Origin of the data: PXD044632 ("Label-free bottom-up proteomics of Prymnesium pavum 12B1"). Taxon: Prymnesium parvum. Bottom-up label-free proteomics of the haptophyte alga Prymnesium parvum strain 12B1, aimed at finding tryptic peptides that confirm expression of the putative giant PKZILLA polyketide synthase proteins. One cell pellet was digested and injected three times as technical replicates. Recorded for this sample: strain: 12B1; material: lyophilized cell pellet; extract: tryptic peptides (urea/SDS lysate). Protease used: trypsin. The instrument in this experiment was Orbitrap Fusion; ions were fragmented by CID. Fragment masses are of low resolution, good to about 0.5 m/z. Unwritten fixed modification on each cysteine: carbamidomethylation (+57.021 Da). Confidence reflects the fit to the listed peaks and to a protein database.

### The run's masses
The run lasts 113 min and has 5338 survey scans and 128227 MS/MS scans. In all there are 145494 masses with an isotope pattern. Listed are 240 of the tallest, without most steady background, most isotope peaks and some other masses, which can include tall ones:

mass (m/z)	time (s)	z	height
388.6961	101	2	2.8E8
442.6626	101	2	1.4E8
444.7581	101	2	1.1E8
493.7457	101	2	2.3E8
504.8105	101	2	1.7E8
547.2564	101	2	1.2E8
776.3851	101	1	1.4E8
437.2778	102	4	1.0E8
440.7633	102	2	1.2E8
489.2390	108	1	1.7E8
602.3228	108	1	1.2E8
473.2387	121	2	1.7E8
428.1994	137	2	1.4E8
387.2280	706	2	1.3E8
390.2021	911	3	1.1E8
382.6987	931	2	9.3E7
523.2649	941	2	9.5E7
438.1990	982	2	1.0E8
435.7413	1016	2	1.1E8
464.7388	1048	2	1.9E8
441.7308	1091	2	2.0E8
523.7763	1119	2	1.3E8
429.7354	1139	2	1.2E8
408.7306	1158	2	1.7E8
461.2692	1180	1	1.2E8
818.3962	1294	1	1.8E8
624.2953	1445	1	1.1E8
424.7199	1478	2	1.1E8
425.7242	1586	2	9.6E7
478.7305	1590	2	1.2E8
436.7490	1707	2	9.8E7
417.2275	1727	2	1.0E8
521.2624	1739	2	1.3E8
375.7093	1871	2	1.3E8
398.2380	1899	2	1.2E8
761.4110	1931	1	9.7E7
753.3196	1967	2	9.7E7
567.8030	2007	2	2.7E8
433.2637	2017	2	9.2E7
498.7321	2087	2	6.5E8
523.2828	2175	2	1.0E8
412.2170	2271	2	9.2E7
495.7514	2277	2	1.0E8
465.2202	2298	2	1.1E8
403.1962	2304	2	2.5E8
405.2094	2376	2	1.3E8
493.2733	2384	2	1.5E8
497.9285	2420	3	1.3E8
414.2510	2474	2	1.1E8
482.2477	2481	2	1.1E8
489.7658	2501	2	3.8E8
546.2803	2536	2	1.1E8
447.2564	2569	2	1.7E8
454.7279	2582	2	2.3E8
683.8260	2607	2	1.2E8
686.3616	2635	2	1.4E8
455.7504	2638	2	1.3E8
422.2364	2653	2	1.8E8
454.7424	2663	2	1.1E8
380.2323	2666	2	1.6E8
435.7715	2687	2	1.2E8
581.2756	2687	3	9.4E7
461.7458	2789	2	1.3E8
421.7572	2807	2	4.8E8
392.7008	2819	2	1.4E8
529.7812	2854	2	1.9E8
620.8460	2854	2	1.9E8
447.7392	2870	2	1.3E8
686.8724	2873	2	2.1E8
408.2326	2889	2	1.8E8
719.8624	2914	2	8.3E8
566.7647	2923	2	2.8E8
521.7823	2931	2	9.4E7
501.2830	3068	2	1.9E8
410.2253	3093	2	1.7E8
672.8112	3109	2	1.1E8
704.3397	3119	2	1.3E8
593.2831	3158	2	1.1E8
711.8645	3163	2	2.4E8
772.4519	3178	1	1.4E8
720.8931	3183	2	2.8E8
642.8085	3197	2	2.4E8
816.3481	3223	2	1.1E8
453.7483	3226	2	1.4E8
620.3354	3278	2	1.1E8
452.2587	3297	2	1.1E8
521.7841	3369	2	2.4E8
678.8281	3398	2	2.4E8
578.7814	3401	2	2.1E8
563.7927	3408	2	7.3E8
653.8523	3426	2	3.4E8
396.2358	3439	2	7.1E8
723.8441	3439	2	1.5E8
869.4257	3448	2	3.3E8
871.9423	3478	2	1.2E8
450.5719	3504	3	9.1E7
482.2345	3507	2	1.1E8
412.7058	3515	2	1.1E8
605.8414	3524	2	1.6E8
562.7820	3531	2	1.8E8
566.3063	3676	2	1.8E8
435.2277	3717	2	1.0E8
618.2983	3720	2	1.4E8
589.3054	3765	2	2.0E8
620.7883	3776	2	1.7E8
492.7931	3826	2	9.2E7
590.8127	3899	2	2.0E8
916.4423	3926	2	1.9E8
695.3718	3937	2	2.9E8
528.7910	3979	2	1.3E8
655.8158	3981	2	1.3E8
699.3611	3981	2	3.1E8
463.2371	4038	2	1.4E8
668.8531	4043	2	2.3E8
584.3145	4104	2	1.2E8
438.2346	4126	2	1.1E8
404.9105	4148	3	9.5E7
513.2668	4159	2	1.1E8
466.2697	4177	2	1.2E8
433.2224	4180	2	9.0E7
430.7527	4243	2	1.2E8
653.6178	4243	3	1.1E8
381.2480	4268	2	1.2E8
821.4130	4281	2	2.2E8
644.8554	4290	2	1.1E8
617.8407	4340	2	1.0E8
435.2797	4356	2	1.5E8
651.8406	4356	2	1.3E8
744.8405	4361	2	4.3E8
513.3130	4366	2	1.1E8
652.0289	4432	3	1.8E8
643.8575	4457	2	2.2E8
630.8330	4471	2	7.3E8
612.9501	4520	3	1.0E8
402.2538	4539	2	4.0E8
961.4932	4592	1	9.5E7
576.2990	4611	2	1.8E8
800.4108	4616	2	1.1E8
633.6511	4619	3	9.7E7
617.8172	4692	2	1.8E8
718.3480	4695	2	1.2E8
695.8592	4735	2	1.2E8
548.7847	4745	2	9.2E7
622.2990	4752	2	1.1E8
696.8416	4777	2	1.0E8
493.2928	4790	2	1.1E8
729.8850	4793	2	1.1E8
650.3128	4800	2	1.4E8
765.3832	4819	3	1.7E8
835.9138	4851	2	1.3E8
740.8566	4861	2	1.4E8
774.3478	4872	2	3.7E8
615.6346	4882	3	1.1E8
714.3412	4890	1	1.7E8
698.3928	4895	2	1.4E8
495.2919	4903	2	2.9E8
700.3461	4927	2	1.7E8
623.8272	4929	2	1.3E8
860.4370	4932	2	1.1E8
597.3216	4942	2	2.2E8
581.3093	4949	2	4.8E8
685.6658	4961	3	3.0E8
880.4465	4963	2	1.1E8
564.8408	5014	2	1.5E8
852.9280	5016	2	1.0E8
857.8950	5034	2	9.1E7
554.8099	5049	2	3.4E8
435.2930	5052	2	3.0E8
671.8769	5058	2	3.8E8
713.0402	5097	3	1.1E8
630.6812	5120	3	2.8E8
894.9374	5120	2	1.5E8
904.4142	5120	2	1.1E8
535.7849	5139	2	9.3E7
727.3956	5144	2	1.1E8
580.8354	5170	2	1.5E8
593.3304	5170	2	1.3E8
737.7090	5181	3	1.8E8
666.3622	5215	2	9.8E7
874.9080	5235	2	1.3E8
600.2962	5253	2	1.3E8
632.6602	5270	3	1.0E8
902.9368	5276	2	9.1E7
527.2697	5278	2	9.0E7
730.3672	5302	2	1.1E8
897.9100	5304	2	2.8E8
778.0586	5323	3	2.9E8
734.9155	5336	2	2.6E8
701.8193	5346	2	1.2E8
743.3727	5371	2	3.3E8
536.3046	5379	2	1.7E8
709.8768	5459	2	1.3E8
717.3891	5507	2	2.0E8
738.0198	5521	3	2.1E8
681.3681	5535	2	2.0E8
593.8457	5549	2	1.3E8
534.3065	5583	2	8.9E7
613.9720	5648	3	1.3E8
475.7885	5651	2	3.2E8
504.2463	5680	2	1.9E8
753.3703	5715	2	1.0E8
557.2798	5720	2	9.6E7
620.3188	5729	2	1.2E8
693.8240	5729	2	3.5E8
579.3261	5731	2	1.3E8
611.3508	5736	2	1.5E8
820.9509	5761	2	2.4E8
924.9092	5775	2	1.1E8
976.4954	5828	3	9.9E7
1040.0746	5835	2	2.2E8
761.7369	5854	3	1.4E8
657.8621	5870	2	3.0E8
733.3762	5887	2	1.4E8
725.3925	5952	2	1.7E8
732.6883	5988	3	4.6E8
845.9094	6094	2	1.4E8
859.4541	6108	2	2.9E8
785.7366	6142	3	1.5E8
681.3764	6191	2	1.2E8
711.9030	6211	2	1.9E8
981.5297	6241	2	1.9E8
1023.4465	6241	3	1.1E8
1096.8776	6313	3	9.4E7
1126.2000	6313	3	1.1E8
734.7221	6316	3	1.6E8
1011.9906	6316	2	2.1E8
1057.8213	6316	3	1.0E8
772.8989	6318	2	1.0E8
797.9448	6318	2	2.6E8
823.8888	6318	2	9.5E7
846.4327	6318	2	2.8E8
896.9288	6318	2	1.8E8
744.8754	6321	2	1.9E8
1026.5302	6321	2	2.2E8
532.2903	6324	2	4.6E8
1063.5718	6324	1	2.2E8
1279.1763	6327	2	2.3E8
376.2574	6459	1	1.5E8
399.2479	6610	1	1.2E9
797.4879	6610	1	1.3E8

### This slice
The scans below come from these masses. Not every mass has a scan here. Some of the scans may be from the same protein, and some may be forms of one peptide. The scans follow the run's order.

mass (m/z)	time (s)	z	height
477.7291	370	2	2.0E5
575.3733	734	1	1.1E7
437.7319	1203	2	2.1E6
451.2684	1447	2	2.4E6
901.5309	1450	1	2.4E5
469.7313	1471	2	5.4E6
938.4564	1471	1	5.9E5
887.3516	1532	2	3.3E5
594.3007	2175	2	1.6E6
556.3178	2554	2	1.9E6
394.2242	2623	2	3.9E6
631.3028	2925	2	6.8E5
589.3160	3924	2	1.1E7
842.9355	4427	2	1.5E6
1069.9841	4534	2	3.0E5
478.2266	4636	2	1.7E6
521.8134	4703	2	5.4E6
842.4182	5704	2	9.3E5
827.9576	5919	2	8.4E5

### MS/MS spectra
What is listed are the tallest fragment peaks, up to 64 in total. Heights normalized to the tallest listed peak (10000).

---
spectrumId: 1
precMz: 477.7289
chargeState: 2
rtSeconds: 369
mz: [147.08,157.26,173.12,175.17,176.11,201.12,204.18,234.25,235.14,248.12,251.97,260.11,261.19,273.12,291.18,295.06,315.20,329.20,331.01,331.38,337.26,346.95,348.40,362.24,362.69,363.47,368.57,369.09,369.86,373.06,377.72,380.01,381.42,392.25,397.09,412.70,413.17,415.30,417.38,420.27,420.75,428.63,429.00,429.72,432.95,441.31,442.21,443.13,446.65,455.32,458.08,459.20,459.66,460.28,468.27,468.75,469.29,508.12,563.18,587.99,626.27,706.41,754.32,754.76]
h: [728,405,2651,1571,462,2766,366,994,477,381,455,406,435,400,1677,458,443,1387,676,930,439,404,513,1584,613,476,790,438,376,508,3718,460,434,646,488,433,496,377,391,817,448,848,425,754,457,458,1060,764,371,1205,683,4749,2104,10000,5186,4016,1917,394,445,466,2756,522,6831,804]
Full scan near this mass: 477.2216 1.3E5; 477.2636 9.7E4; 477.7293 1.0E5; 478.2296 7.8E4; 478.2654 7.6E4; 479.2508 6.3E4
Interpreted peaks: 147.08: y1, 173.12: a2, 201.12: b2, 234.25: y2, 273.12: y3-18, 291.18: y3, 329.20: b3, 377.72: y7^2+, 392.25: y4, 468.27: prec-18^2+, 563.18: b5, 626.27: y6, 754.32: y7
Suggested sequence: SIQSM[+15.9949]TGSK
Confidence: high, 99%
Close rivals: -
Protein: Prohibitin (AB1Y20_017888, A0AB34JQD7)

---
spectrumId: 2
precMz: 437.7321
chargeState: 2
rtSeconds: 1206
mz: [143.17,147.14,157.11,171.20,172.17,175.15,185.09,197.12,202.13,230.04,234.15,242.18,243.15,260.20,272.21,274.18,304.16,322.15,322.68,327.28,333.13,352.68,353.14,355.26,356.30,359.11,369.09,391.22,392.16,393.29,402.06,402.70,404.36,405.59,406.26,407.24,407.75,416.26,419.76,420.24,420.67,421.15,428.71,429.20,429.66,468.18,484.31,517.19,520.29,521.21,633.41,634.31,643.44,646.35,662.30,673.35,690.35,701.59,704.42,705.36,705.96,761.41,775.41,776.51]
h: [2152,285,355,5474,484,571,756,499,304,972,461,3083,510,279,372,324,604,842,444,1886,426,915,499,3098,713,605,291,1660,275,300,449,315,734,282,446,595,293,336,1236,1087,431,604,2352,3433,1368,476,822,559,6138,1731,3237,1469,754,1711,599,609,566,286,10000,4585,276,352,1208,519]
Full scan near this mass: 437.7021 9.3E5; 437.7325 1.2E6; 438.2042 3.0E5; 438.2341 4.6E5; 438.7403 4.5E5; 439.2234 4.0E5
Interpreted peaks: 143.17: a2, 157.11: y1-18, 171.20: b2, 175.15: y1, 242.18: b3, 304.16: y2, 327.28: a4, 352.68: y6^2+, 355.26: b4, 356.30: b4 M+1, 391.22: y3, 392.16: y3 M+1, 429.20: prec-18^2+, 484.31: b5, 520.29: y4, 521.21: y4 M+1, 633.41: y5, 634.31: y5 M+1, 704.42: y6, 705.36: y6 M+1, 775.41: y7, 776.51: y7 M+1
Suggested sequence: VAAIESER
Confidence: high, 99%
Close rivals: -
Protein: Serine--tRNA ligase (AB1Y20_013213, A0AB34IL21)

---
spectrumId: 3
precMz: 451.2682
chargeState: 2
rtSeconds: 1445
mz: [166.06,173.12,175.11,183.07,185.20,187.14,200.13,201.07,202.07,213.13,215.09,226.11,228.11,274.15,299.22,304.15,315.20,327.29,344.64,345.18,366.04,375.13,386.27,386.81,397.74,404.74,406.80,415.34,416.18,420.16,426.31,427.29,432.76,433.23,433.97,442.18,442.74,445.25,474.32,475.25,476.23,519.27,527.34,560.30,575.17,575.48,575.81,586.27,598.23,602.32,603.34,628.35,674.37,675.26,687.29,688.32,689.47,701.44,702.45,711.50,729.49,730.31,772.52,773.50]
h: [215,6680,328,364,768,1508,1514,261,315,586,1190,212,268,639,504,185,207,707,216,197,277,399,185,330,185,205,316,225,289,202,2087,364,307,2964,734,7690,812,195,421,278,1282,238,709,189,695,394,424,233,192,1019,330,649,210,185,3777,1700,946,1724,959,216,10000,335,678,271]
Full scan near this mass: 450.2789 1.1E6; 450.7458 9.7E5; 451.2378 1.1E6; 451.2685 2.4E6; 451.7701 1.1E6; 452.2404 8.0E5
Interpreted peaks: 173.12: y2, 200.13: a2, 228.11: b2, 274.15: y3, 299.22: a3, 327.29: b3, 375.13: y4, 426.31: b4, 427.29: b4 M+1, 442.18: prec-18^2+, 476.23: y5, 527.34: b5, 628.35: b6, 674.37: y7, 701.44: a7, 711.50: b7-18, 729.49: b7, 730.31: b7 M+1
Suggested sequence: KVVVTTTPG
Confidence: high, 99%
Close rivals: -
Protein: Prohibitin (AB1Y20_017888, A0AB34JQD7)

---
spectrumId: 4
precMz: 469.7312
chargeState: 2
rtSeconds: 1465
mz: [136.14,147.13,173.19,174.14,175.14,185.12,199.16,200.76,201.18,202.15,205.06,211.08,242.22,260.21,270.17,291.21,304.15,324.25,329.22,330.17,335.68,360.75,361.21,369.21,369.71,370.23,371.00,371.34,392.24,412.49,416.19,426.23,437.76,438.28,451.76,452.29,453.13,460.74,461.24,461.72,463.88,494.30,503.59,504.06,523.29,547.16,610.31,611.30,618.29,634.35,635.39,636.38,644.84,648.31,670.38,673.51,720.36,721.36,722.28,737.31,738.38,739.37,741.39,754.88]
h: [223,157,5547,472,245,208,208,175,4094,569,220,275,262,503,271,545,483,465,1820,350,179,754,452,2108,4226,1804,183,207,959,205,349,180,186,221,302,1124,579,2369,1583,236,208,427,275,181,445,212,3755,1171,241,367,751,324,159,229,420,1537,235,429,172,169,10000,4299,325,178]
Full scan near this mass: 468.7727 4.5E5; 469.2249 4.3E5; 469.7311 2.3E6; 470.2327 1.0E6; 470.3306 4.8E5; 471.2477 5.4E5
Compared with scan 1, this peptide measures about 16.00 Da lighter. Shared peaks include scan 1's b2, b3, y1, y3 and y4. Moved by the same mass, divided by the ion's charge: that scan's y6 to 610.31, y7 to 738.38, y7^2+ to 369.71.
Interpreted peaks: 147.13: y1, 173.19: a2, 201.18: b2, 291.21: y3, 329.22: b3, 369.71: y7^2+, 392.24: y4, 416.19: b4, 460.74: prec-18^2+, 523.29: y5, 610.31: y6, 611.30: y6 M+1, 648.31: b6, 720.36: y7-18, 721.36: y7-17, 722.28: y7-17 M+1, 738.38: y7, 739.37: y7 M+1
Suggested sequence: SIQSMTGSK
Confidence: high, 99%
Close rivals: -
Protein: Prohibitin (AB1Y20_017888, A0AB34JQD7)

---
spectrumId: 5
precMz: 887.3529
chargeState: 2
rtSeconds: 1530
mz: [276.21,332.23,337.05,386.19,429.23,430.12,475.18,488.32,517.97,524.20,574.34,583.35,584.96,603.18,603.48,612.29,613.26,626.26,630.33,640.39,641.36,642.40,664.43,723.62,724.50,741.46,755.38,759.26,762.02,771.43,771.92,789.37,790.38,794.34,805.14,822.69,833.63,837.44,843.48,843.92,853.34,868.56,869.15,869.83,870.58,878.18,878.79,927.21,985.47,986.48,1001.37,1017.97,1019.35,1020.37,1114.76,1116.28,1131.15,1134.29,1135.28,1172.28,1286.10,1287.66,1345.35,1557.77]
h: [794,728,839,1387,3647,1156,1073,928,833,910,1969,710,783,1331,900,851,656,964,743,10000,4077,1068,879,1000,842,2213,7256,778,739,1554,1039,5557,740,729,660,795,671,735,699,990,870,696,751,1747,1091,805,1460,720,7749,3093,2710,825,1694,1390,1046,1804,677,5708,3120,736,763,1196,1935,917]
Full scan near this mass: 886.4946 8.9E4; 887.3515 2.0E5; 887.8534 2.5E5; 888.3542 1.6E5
Interpreted peaks: 332.23: y4, 429.23: y5, 430.12: y5 M+1, 488.32: b5, 603.18: b6, 640.39: y7, 641.36: y7 M+1, 755.38: y8, 789.37: b8, 790.38: b8 M+1, 878.18: prec-18^2+, 985.47: y10, 986.48: y10 M+1, 1001.37: b10-18, 1019.35: b10, 1020.37: b10 M+1, 1116.28: b11-18, 1134.29: b11, 1135.28: b11 M+1, 1345.35: b13
Suggested sequence: AADDDDGETEDPNPGGAK
Confidence: high, 99%
Close rivals: -
Protein: Intraflagellar transport protein 43 homolog (AB1Y20_003948, A0AB34J647)

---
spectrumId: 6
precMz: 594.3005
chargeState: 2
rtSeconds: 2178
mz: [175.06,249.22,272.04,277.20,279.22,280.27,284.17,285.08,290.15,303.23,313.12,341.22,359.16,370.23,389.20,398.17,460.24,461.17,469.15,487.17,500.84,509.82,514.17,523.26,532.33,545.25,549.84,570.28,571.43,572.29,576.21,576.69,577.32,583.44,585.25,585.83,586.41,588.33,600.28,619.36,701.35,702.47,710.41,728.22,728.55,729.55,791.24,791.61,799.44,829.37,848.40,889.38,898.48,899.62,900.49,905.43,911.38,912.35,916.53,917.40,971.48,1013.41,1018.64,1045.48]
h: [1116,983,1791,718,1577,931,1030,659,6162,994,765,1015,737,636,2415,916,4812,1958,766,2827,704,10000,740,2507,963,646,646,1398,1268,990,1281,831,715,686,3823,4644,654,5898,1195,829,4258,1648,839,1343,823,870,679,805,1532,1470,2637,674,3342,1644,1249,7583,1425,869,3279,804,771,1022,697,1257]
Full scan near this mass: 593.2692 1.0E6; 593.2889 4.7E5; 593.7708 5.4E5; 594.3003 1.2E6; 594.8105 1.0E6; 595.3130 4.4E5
Interpreted peaks: 175.06: y1, 272.04: b3, 290.15: y2, 341.22: b4-18, 359.16: b4, 389.20: y3, 460.24: y4, 461.17: y4 M+1, 469.15: b5-18, 487.17: b5, 523.26: y9^2+, 549.84: y10-18^2+, 570.28: y5-18, 585.25: prec-18^2+, 588.33: y5, 600.28: b6, 701.35: y6, 702.47: y6 M+1, 710.41: b7-18, 728.22: b7, 799.44: b8, 829.37: y7, 898.48: b9, 899.62: b9 M+1, 916.53: y8, 917.40: y8 M+1, 1013.41: b10, 1045.48: y9
Suggested sequence: AAESQLQAVDR
Confidence: high, 99%
Close rivals: -
Protein: Serine--tRNA ligase (AB1Y20_013213, A0AB34IL21)

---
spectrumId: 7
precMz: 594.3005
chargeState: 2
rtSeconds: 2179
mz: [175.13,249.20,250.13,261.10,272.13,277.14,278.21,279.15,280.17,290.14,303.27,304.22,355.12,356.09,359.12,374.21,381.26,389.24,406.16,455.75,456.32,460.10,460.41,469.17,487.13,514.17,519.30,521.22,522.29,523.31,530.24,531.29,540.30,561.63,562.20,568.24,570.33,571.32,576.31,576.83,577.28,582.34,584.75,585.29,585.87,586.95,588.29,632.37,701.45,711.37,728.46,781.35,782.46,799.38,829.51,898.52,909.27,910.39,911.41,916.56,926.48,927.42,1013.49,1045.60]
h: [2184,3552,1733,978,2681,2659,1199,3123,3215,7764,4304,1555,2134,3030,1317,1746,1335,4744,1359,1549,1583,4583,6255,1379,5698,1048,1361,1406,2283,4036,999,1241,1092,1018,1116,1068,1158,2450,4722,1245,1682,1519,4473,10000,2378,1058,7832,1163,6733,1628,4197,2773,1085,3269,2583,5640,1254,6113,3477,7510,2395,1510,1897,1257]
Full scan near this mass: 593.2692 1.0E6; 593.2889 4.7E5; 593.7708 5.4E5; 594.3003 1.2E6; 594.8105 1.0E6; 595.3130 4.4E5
The same precursor as scan 6 and at about the same time. Recurring here: that scan's y3, y4, y5, y6, y7, y8, y9 and y9^2+.
Interpreted peaks: 175.13: y1, 272.13: b3, 290.14: y2, 359.12: b4, 389.24: y3, 460.41: y4, 469.17: b5-18, 487.13: b5, 523.31: y9^2+, 570.33: y5-18, 571.32: y5-17, 582.34: b6-18, 585.29: prec-18^2+, 588.29: y5, 701.45: y6, 711.37: b7-17, 728.46: b7, 781.35: b8-18, 782.46: b8-18 M+1, 799.38: b8, 829.51: y7, 898.52: b9, 916.56: y8, 1013.49: b10, 1045.60: y9
Suggested sequence: AAESQLQAVDR
Confidence: high, 99%
Close rivals: -
Protein: Serine--tRNA ligase (AB1Y20_013213, A0AB34IL21)

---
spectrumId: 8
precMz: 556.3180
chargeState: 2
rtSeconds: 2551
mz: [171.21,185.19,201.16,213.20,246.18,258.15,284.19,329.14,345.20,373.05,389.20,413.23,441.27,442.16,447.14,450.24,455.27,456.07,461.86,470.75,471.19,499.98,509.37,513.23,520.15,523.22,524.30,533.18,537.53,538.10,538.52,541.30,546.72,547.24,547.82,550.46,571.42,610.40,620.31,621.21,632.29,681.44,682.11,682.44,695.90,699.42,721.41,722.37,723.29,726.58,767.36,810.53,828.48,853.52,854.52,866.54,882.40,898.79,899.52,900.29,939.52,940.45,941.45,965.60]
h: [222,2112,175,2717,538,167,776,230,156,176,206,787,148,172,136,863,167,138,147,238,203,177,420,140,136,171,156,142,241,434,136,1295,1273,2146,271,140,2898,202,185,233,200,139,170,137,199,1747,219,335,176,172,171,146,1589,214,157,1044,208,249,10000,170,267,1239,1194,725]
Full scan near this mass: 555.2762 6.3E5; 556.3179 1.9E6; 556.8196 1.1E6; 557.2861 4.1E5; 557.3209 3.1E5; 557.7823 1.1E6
Interpreted peaks: 185.19: a2, 213.20: b2, 246.18: y2, 284.19: b3, 413.23: b4, 450.24: y8^2+, 541.30: b5, 547.24: prec-18^2+, 571.42: y5, 610.40: a6, 699.42: y6, 828.48: y7, 866.54: b8, 882.40: y8-17, 899.52: y8, 965.60: b9
Suggested sequence: LVAEQPEVVK
Confidence: high, 99%
Close rivals: -
Protein: Serine--tRNA ligase (AB1Y20_013213, A0AB34IL21)

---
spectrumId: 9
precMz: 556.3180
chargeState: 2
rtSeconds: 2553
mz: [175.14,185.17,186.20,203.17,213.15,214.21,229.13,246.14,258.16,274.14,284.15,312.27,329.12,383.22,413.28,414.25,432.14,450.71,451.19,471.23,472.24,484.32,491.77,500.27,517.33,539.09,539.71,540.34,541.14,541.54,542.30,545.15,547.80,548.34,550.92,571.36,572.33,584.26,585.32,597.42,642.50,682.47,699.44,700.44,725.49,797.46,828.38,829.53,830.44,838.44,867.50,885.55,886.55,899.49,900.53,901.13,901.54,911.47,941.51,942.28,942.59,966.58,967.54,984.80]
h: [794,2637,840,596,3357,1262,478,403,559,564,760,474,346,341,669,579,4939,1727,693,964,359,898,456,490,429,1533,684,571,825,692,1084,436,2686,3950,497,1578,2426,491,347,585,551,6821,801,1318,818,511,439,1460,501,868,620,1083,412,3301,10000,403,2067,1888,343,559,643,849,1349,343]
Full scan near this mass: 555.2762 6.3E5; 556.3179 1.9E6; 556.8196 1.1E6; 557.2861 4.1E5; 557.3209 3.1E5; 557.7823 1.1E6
The same precursor as scan 8 and at about the same time. Recurring here: that scan's b4, b5, y2, y5, y6, y7, y8 and y8^2+.
Interpreted peaks: 185.17: a2, 213.15: b2, 229.13: y2-17, 246.14: y2, 284.15: b3, 413.28: b4, 450.71: y8^2+, 541.14: b5, 571.36: y5, 682.47: y6-17, 699.44: y6, 828.38: y7, 838.44: a8, 899.49: y8
Suggested sequence: LVAEQPEVVK
Confidence: high, 99%
Close rivals: -
Protein: Serine--tRNA ligase (AB1Y20_013213, A0AB34IL21)

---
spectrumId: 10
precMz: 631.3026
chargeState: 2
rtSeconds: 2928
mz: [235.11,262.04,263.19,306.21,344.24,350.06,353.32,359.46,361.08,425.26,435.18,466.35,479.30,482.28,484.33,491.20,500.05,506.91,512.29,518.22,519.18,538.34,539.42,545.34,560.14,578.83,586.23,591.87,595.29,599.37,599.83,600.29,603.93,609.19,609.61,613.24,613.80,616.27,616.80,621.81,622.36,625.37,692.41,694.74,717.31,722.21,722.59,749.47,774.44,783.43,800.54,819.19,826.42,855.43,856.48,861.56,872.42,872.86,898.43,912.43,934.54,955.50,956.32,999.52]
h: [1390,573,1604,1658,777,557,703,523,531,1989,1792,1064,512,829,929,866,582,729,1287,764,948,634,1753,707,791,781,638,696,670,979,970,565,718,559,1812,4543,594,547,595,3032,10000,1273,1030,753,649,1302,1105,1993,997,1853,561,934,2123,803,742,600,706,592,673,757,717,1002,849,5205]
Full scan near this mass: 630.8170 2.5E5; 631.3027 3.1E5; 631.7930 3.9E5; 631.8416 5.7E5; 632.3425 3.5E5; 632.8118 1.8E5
Interpreted peaks: 235.11: a2, 263.19: b2, 425.26: y3, 479.30: b4, 518.22: b5-18, 538.34: y4, 622.36: prec-18^2+, 625.37: y5, 783.43: y7, 912.43: y8, 999.52: y9
Suggested sequence: VYSEGTSISYR
Confidence: high, 99%
Close rivals: -
Protein: PDZ domain-containing protein (AB1Y20_017316, A0AB34JNZ8)

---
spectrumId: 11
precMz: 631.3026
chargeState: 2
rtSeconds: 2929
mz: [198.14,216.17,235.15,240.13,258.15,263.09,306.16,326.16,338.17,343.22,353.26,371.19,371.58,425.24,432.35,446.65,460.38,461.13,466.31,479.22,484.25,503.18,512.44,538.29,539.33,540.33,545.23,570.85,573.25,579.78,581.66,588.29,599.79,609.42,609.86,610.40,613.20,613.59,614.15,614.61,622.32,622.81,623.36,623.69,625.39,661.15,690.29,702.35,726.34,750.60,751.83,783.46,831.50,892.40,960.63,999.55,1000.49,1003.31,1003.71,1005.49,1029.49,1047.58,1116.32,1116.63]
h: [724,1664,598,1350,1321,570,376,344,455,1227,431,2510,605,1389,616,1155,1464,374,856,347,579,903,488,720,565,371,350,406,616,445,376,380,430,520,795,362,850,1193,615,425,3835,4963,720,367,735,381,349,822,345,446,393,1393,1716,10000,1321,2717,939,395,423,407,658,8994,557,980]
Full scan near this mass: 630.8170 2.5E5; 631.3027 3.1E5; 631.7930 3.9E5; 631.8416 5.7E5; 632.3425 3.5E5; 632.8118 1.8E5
Same precursor as scan 10 and at about the same time. The peaks in common include that scan's b2, b4, y3, y4, y5, y7 and y9.
Interpreted peaks: 235.15: a2, 263.09: b2, 338.17: y2, 425.24: y3, 479.22: b4, 538.29: y4, 622.32: prec-18^2+, 625.39: y5, 726.34: y6, 783.46: y7, 999.55: y9, 1000.49: y9 M+1
Suggested sequence: VYSEGTSISYR
Confidence: high, 99%
Close rivals: -
Protein: PDZ domain-containing protein (AB1Y20_017316, A0AB34JNZ8)

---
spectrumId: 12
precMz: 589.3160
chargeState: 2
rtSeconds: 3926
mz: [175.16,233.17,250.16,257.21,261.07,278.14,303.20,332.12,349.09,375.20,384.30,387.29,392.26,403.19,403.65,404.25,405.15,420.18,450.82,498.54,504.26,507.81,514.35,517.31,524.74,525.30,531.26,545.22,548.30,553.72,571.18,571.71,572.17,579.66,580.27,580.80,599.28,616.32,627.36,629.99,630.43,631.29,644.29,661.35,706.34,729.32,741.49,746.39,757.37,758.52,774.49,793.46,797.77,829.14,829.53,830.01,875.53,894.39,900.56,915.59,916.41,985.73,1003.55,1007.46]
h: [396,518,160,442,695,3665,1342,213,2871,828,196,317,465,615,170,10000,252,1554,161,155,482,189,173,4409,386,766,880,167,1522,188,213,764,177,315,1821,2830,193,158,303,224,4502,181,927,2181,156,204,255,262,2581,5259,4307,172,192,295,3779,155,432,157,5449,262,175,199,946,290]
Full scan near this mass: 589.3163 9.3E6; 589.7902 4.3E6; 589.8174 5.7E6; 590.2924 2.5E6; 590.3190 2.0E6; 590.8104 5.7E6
Interpreted peaks: 175.16: y1, 261.07: b2-17, 278.14: b2, 303.20: y2, 332.12: b3-17, 349.09: b3, 387.29: y3-17, 392.26: a4, 403.19: b4-17, 404.25: y3, 405.15: y3 M+1, 420.18: b4, 517.31: y4, 531.26: b5-17, 548.30: b5, 580.27: prec-18^2+, 630.43: y5, 631.29: y5 M+1, 644.29: b6-17, 661.35: b6, 741.49: y6-17, 746.39: a7, 757.37: b7-17, 758.52: y6, 774.49: b7, 829.53: y7, 875.53: b8, 900.56: y8, 1003.55: b9
Suggested sequence: YNAAQLITQR
Confidence: high, 99%
Close rivals: -
Protein: Prohibitin (AB1Y20_017888, A0AB34JQD7)

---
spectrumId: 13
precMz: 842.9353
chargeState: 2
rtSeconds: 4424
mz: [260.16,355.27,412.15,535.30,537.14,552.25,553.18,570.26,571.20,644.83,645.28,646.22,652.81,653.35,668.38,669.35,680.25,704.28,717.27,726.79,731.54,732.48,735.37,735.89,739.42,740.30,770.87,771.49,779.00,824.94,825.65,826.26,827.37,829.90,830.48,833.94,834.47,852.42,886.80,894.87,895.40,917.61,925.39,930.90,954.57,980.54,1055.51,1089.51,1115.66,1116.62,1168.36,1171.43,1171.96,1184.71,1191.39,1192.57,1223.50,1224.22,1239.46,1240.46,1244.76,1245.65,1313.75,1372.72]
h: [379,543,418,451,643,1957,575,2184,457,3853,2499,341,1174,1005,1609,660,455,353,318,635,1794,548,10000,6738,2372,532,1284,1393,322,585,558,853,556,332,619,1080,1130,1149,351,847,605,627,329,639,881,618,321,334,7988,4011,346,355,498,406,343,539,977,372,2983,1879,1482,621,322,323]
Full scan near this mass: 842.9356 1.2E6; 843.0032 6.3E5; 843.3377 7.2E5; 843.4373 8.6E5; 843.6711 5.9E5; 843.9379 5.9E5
Interpreted peaks: 260.16: y2, 355.27: y3-18, 552.25: b6-18, 553.18: b6-18 M+1, 570.26: b6, 571.20: b6 M+1, 731.54: y6, 732.48: y6 M+1, 735.37: y13^2+, 770.87: y14^2+, 830.48: y7, 833.94: prec-18^2+, 917.61: y8, 954.57: b10, 1055.51: b11, 1115.66: y10, 1116.62: y10 M+1, 1184.71: b12, 1244.76: y11, 1245.65: y11 M+1, 1372.72: y12
Suggested sequence: GSAPQEPTSVTEQILK
Confidence: high, 99%
Close rivals: -
Protein: G domain-containing protein (AB1Y20_010042, A0AB34K2K5)

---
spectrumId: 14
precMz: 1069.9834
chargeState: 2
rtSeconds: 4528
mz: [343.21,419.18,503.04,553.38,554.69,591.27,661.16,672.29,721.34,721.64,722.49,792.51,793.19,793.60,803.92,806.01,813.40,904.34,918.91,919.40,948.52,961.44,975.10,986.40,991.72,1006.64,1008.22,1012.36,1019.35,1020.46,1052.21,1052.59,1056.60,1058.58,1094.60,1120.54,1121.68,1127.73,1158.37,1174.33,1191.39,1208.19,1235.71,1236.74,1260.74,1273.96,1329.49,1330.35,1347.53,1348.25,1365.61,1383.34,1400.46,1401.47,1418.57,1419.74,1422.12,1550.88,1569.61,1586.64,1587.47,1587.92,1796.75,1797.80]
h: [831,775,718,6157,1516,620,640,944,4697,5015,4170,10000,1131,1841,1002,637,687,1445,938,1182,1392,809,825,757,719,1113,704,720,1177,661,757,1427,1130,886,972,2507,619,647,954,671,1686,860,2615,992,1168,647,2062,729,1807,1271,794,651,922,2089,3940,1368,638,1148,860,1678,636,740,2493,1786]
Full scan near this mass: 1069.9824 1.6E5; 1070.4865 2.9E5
Interpreted peaks: 343.21: y3, 553.38: y5, 661.16: b7, 721.64: y7, 792.51: y8, 904.34: b9, 948.52: y10, 1019.35: b10, 1020.46: b10 M+1, 1120.54: y12, 1121.68: y12 M+1, 1174.33: b12-17, 1191.39: b12, 1235.71: y13, 1236.74: y13 M+1, 1329.49: b14-18, 1330.35: b14-18 M+1, 1347.53: b14, 1400.46: b15-18, 1401.47: b15-17, 1418.57: b15, 1419.74: b15 M+1, 1569.61: b17-17, 1586.64: b17, 1587.47: b17 M+1, 1796.75: b19, 1797.80: b19 M+1
Suggested sequence: SGWGDSANEDGDGVAPAPIAPR
Confidence: fairly high, 90%
Close rivals: -
Protein: Intraflagellar transport protein 43 homolog (AB1Y20_003948, A0AB34J647)

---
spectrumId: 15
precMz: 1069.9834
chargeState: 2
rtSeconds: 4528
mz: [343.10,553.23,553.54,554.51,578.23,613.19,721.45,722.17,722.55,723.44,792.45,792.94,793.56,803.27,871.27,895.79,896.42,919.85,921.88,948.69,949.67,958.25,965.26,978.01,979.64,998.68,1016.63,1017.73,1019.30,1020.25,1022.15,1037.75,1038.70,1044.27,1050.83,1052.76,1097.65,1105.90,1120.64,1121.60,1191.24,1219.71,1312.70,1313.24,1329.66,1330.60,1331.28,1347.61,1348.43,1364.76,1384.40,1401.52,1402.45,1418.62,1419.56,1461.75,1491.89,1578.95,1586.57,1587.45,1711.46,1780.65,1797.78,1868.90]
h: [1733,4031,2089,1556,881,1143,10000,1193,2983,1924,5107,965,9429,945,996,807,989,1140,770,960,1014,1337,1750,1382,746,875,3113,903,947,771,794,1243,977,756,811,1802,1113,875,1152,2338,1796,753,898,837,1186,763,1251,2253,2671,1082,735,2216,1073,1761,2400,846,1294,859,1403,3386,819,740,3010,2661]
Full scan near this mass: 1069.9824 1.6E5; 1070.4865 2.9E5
The same precursor as scan 14 and at about the same time. Recurring here: scan 14's b15, b17, y3, y5, y7, y8, y10 and y12.
Interpreted peaks: 343.10: y3, 553.23: y5, 721.45: y7, 792.45: y8, 948.69: y10, 1019.30: b10, 1020.25: b10 M+1, 1120.64: y12, 1191.24: b12, 1347.61: b14 or y14-17, 1364.76: y14, 1401.52: b15-17, 1402.45: b15-17 M+1, 1418.62: b15, 1461.75: y15-17, 1586.57: b17
Suggested sequence: SGWGDSANEDGDGVAPAPIAPR
Confidence: fairly high, 90%
Close rivals: -
Protein: Intraflagellar transport protein 43 homolog (AB1Y20_003948, A0AB34J647)

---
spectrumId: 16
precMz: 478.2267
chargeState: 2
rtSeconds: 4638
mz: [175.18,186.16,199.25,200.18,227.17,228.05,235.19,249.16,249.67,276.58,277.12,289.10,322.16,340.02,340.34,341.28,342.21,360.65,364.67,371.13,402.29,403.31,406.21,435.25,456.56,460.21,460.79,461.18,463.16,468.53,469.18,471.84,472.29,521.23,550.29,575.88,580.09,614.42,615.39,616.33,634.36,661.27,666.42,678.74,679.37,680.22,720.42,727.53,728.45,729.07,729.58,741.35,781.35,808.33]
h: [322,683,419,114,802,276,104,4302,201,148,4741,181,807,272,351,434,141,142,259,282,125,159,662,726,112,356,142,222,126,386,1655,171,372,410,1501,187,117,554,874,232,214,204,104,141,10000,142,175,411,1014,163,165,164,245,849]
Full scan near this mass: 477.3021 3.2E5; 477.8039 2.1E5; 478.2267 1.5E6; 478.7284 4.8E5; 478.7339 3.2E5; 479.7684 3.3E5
Interpreted peaks: 175.18: y1, 249.16: a2, 277.12: b2, 322.16: y2, 340.34: y5^2+, 406.21: b3, 435.25: y3, 469.18: prec-18^2+, 521.23: b4, 550.29: y4, 634.36: b5, 661.27: y5-18, 679.37: y5, 680.22: y5 M+1, 781.35: b6, 808.33: y6
Suggested sequence: FEEDLFR
Confidence: high, 99%
Close rivals: -
Protein: Serine--tRNA ligase (AB1Y20_013213, A0AB34IL21)

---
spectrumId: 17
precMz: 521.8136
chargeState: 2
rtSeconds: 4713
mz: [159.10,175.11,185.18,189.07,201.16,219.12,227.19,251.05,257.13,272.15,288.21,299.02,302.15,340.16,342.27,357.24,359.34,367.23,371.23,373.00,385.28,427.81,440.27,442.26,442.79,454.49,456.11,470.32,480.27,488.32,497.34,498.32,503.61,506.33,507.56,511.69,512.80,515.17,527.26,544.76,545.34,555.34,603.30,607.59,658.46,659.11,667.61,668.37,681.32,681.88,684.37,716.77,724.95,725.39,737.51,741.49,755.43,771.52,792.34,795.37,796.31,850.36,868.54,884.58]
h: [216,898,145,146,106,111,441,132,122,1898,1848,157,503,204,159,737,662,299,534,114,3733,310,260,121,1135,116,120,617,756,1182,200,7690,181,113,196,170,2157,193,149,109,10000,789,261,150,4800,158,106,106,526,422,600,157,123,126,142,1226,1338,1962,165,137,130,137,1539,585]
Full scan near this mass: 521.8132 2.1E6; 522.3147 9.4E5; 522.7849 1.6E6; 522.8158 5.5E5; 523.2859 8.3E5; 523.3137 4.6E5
Interpreted peaks: 159.10: b2, 175.11: y1, 272.15: b3, 288.21: y2, 357.24: a4, 359.34: y3, 367.23: b4-18, 385.28: b4, 442.79: y8^2+, 480.27: b5-18, 488.32: y4, 498.32: b5, 512.80: prec-18^2+, 545.34: y5, 555.34: b6, 658.46: y6, 684.37: b7, 755.43: b8, 771.52: y7, 868.54: b9, 884.58: y8
Suggested sequence: SALLIGEAIR
Confidence: high, 99%
Close rivals: -
Protein: Prohibitin (AB1Y20_017888, A0AB34JQD7)

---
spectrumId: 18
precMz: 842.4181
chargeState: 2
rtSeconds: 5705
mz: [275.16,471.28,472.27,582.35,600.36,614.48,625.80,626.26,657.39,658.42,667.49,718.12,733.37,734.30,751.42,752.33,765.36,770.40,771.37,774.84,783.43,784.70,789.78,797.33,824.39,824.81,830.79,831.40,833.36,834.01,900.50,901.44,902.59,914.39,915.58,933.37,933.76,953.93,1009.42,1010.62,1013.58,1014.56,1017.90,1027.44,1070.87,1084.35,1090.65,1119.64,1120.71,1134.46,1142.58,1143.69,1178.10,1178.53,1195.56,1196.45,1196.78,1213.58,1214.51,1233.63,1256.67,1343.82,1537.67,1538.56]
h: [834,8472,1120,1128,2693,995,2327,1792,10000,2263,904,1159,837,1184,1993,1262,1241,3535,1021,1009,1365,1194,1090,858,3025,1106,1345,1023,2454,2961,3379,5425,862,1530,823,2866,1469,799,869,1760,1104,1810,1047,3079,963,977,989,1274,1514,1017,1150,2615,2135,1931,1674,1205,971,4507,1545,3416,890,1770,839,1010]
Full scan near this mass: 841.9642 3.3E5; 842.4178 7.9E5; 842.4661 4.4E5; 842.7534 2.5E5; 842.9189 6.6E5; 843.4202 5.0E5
Interpreted peaks: 275.16: y2, 471.28: y4, 472.27: y4 M+1, 582.35: y5-18, 600.36: y5, 657.39: y6, 658.42: y6 M+1, 733.37: b6-18, 734.30: b6-17, 751.42: b6, 752.33: b6 M+1, 770.40: y7, 771.37: y7 M+1, 833.36: prec-18^2+, 914.39: b7, 915.58: b7 M+1, 933.37: y8, 1009.42: b8-18, 1027.44: b8, 1119.64: y9, 1195.56: b10-18, 1196.45: b10-18 M+1, 1213.58: b10, 1214.51: b10 M+1, 1233.63: y10, 1537.67: b13
Suggested sequence: SSYINWYIGEPVQK
Confidence: high, 99%
Close rivals: -
Protein: G domain-containing protein (AB1Y20_010042, A0AB34K2K5)

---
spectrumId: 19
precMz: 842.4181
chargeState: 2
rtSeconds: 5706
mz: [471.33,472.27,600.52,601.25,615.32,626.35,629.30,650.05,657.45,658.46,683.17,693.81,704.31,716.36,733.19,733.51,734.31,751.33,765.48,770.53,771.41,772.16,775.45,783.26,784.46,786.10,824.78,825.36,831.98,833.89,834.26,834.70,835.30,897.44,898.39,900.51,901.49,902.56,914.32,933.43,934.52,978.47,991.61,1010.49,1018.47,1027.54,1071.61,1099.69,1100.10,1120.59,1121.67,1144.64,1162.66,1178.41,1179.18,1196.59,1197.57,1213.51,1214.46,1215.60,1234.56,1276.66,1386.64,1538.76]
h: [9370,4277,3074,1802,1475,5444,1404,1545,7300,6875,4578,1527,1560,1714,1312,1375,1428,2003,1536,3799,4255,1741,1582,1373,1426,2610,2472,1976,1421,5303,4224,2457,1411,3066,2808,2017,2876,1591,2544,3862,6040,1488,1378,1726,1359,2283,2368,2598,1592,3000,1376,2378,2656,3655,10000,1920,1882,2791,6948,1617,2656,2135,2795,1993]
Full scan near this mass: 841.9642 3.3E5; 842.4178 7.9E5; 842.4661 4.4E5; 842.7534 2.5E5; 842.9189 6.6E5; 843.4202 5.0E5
Same precursor as scan 18 and at about the same time. The peaks in common include scan 18's b7, b8, b10, y4, y5, y6, y7 and y8.
Interpreted peaks: 471.33: y4, 600.52: y5, 657.45: y6, 733.51: b6-18, 734.31: b6-17, 751.33: b6, 770.53: y7, 833.89: prec-18^2+, 914.32: b7, 933.43: y8, 1010.49: b8-17, 1027.54: b8, 1196.59: b10-17, 1213.51: b10
Suggested sequence: SSYINWYIGEPVQK
Confidence: fairly high, 90%
Close rivals: -
Protein: G domain-containing protein (AB1Y20_010042, A0AB34K2K5)

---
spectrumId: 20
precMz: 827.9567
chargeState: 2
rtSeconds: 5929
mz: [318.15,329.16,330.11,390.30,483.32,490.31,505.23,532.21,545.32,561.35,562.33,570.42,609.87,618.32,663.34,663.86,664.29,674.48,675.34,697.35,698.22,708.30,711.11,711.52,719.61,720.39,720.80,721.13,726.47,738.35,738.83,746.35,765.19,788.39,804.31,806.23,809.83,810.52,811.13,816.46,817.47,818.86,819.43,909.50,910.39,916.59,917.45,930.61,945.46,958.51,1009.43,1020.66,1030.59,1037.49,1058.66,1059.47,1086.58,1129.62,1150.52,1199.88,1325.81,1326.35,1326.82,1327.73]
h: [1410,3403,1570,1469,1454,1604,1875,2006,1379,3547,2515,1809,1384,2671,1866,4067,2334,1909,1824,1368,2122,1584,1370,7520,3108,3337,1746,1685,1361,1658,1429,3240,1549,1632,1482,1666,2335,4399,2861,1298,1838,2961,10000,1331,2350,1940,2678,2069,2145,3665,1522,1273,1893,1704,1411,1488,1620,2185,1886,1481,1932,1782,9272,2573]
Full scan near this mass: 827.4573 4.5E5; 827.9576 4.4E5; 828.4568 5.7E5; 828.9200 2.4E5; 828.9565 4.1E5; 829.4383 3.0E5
Interpreted peaks: 390.30: y3, 505.23: y4, 618.32: y5, 697.35: a6, 708.30: b6-17, 746.35: y6, 817.47: y7, 819.43: prec-18^2+, 909.50: b8, 930.61: y8, 1020.66: b9-17, 1037.49: b9, 1058.66: y9, 1150.52: b10
Suggested sequence: LLLEQQLAQLDSQR
Confidence: medium, 70%
Close rivals: -
Protein: PDZ domain-containing protein (AB1Y20_017316, A0AB34JNZ8), if the peptide is right

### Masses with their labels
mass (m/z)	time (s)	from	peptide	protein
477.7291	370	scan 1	SIQSM[+15.9949]TGSK	Prohibitin (A0AB34JQD7)
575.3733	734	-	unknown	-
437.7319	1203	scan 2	VAAIESER	Serine--tRNA ligase (A0AB34IL21)
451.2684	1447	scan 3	KVVVTTTPG	Prohibitin (A0AB34JQD7)
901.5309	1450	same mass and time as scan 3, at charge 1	KVVVTTTPG	Prohibitin (A0AB34JQD7)
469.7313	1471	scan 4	SIQSMTGSK	Prohibitin (A0AB34JQD7)
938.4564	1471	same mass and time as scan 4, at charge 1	SIQSMTGSK	Prohibitin (A0AB34JQD7)
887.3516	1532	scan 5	AADDDDGETEDPNPGGAK	Intraflagellar transport protein 43 homolog (A0AB34J647)
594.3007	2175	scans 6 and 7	AAESQLQAVDR	Serine--tRNA ligase (A0AB34IL21)
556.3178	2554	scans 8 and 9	LVAEQPEVVK	Serine--tRNA ligase (A0AB34IL21)
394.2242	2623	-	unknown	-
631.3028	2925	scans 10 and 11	VYSEGTSISYR	PDZ domain-containing protein (A0AB34JNZ8)
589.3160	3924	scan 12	YNAAQLITQR	Prohibitin (A0AB34JQD7)
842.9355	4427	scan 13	GSAPQEPTSVTEQILK	G domain-containing protein (A0AB34K2K5)
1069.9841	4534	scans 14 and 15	SGWGDSANEDGDGVAPAPIAPR	Intraflagellar transport protein 43 homolog (A0AB34J647)
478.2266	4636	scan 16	FEEDLFR	Serine--tRNA ligase (A0AB34IL21)
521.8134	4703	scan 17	SALLIGEAIR	Prohibitin (A0AB34JQD7)
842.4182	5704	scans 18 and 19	SSYINWYIGEPVQK	G domain-containing protein (A0AB34K2K5)
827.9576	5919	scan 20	LLLEQQLAQLDSQR (uncertain)	PDZ domain-containing protein (A0AB34JNZ8), if the peptide is right

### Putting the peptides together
- Scans 1, 3, 4, 12 and 17: 4 peptides of Prohibitin (AB1Y20_017888, A0AB34JQD7). These scans cover residues 96-104, 155-164, 241-250 and 307-315 of its 315 residues.
- Scans 2, 6, 7, 8, 9 and 16: 4 peptides of Serine--tRNA ligase (AB1Y20_013213, A0AB34IL21). These scans cover residues 56-65, 73-83, 145-152 and 269-275 of its 491 residues.
- Scans 5, 14 and 15: 2 peptides of Intraflagellar transport protein 43 homolog (AB1Y20_003948, A0AB34J647). These scans cover residues 79-96 and 98-119 of its 277 residues.
- Scans 13, 18 and 19: 2 peptides of G domain-containing protein (AB1Y20_010042, A0AB34K2K5). These scans cover residues 10-25 and 92-105 of its 475 residues.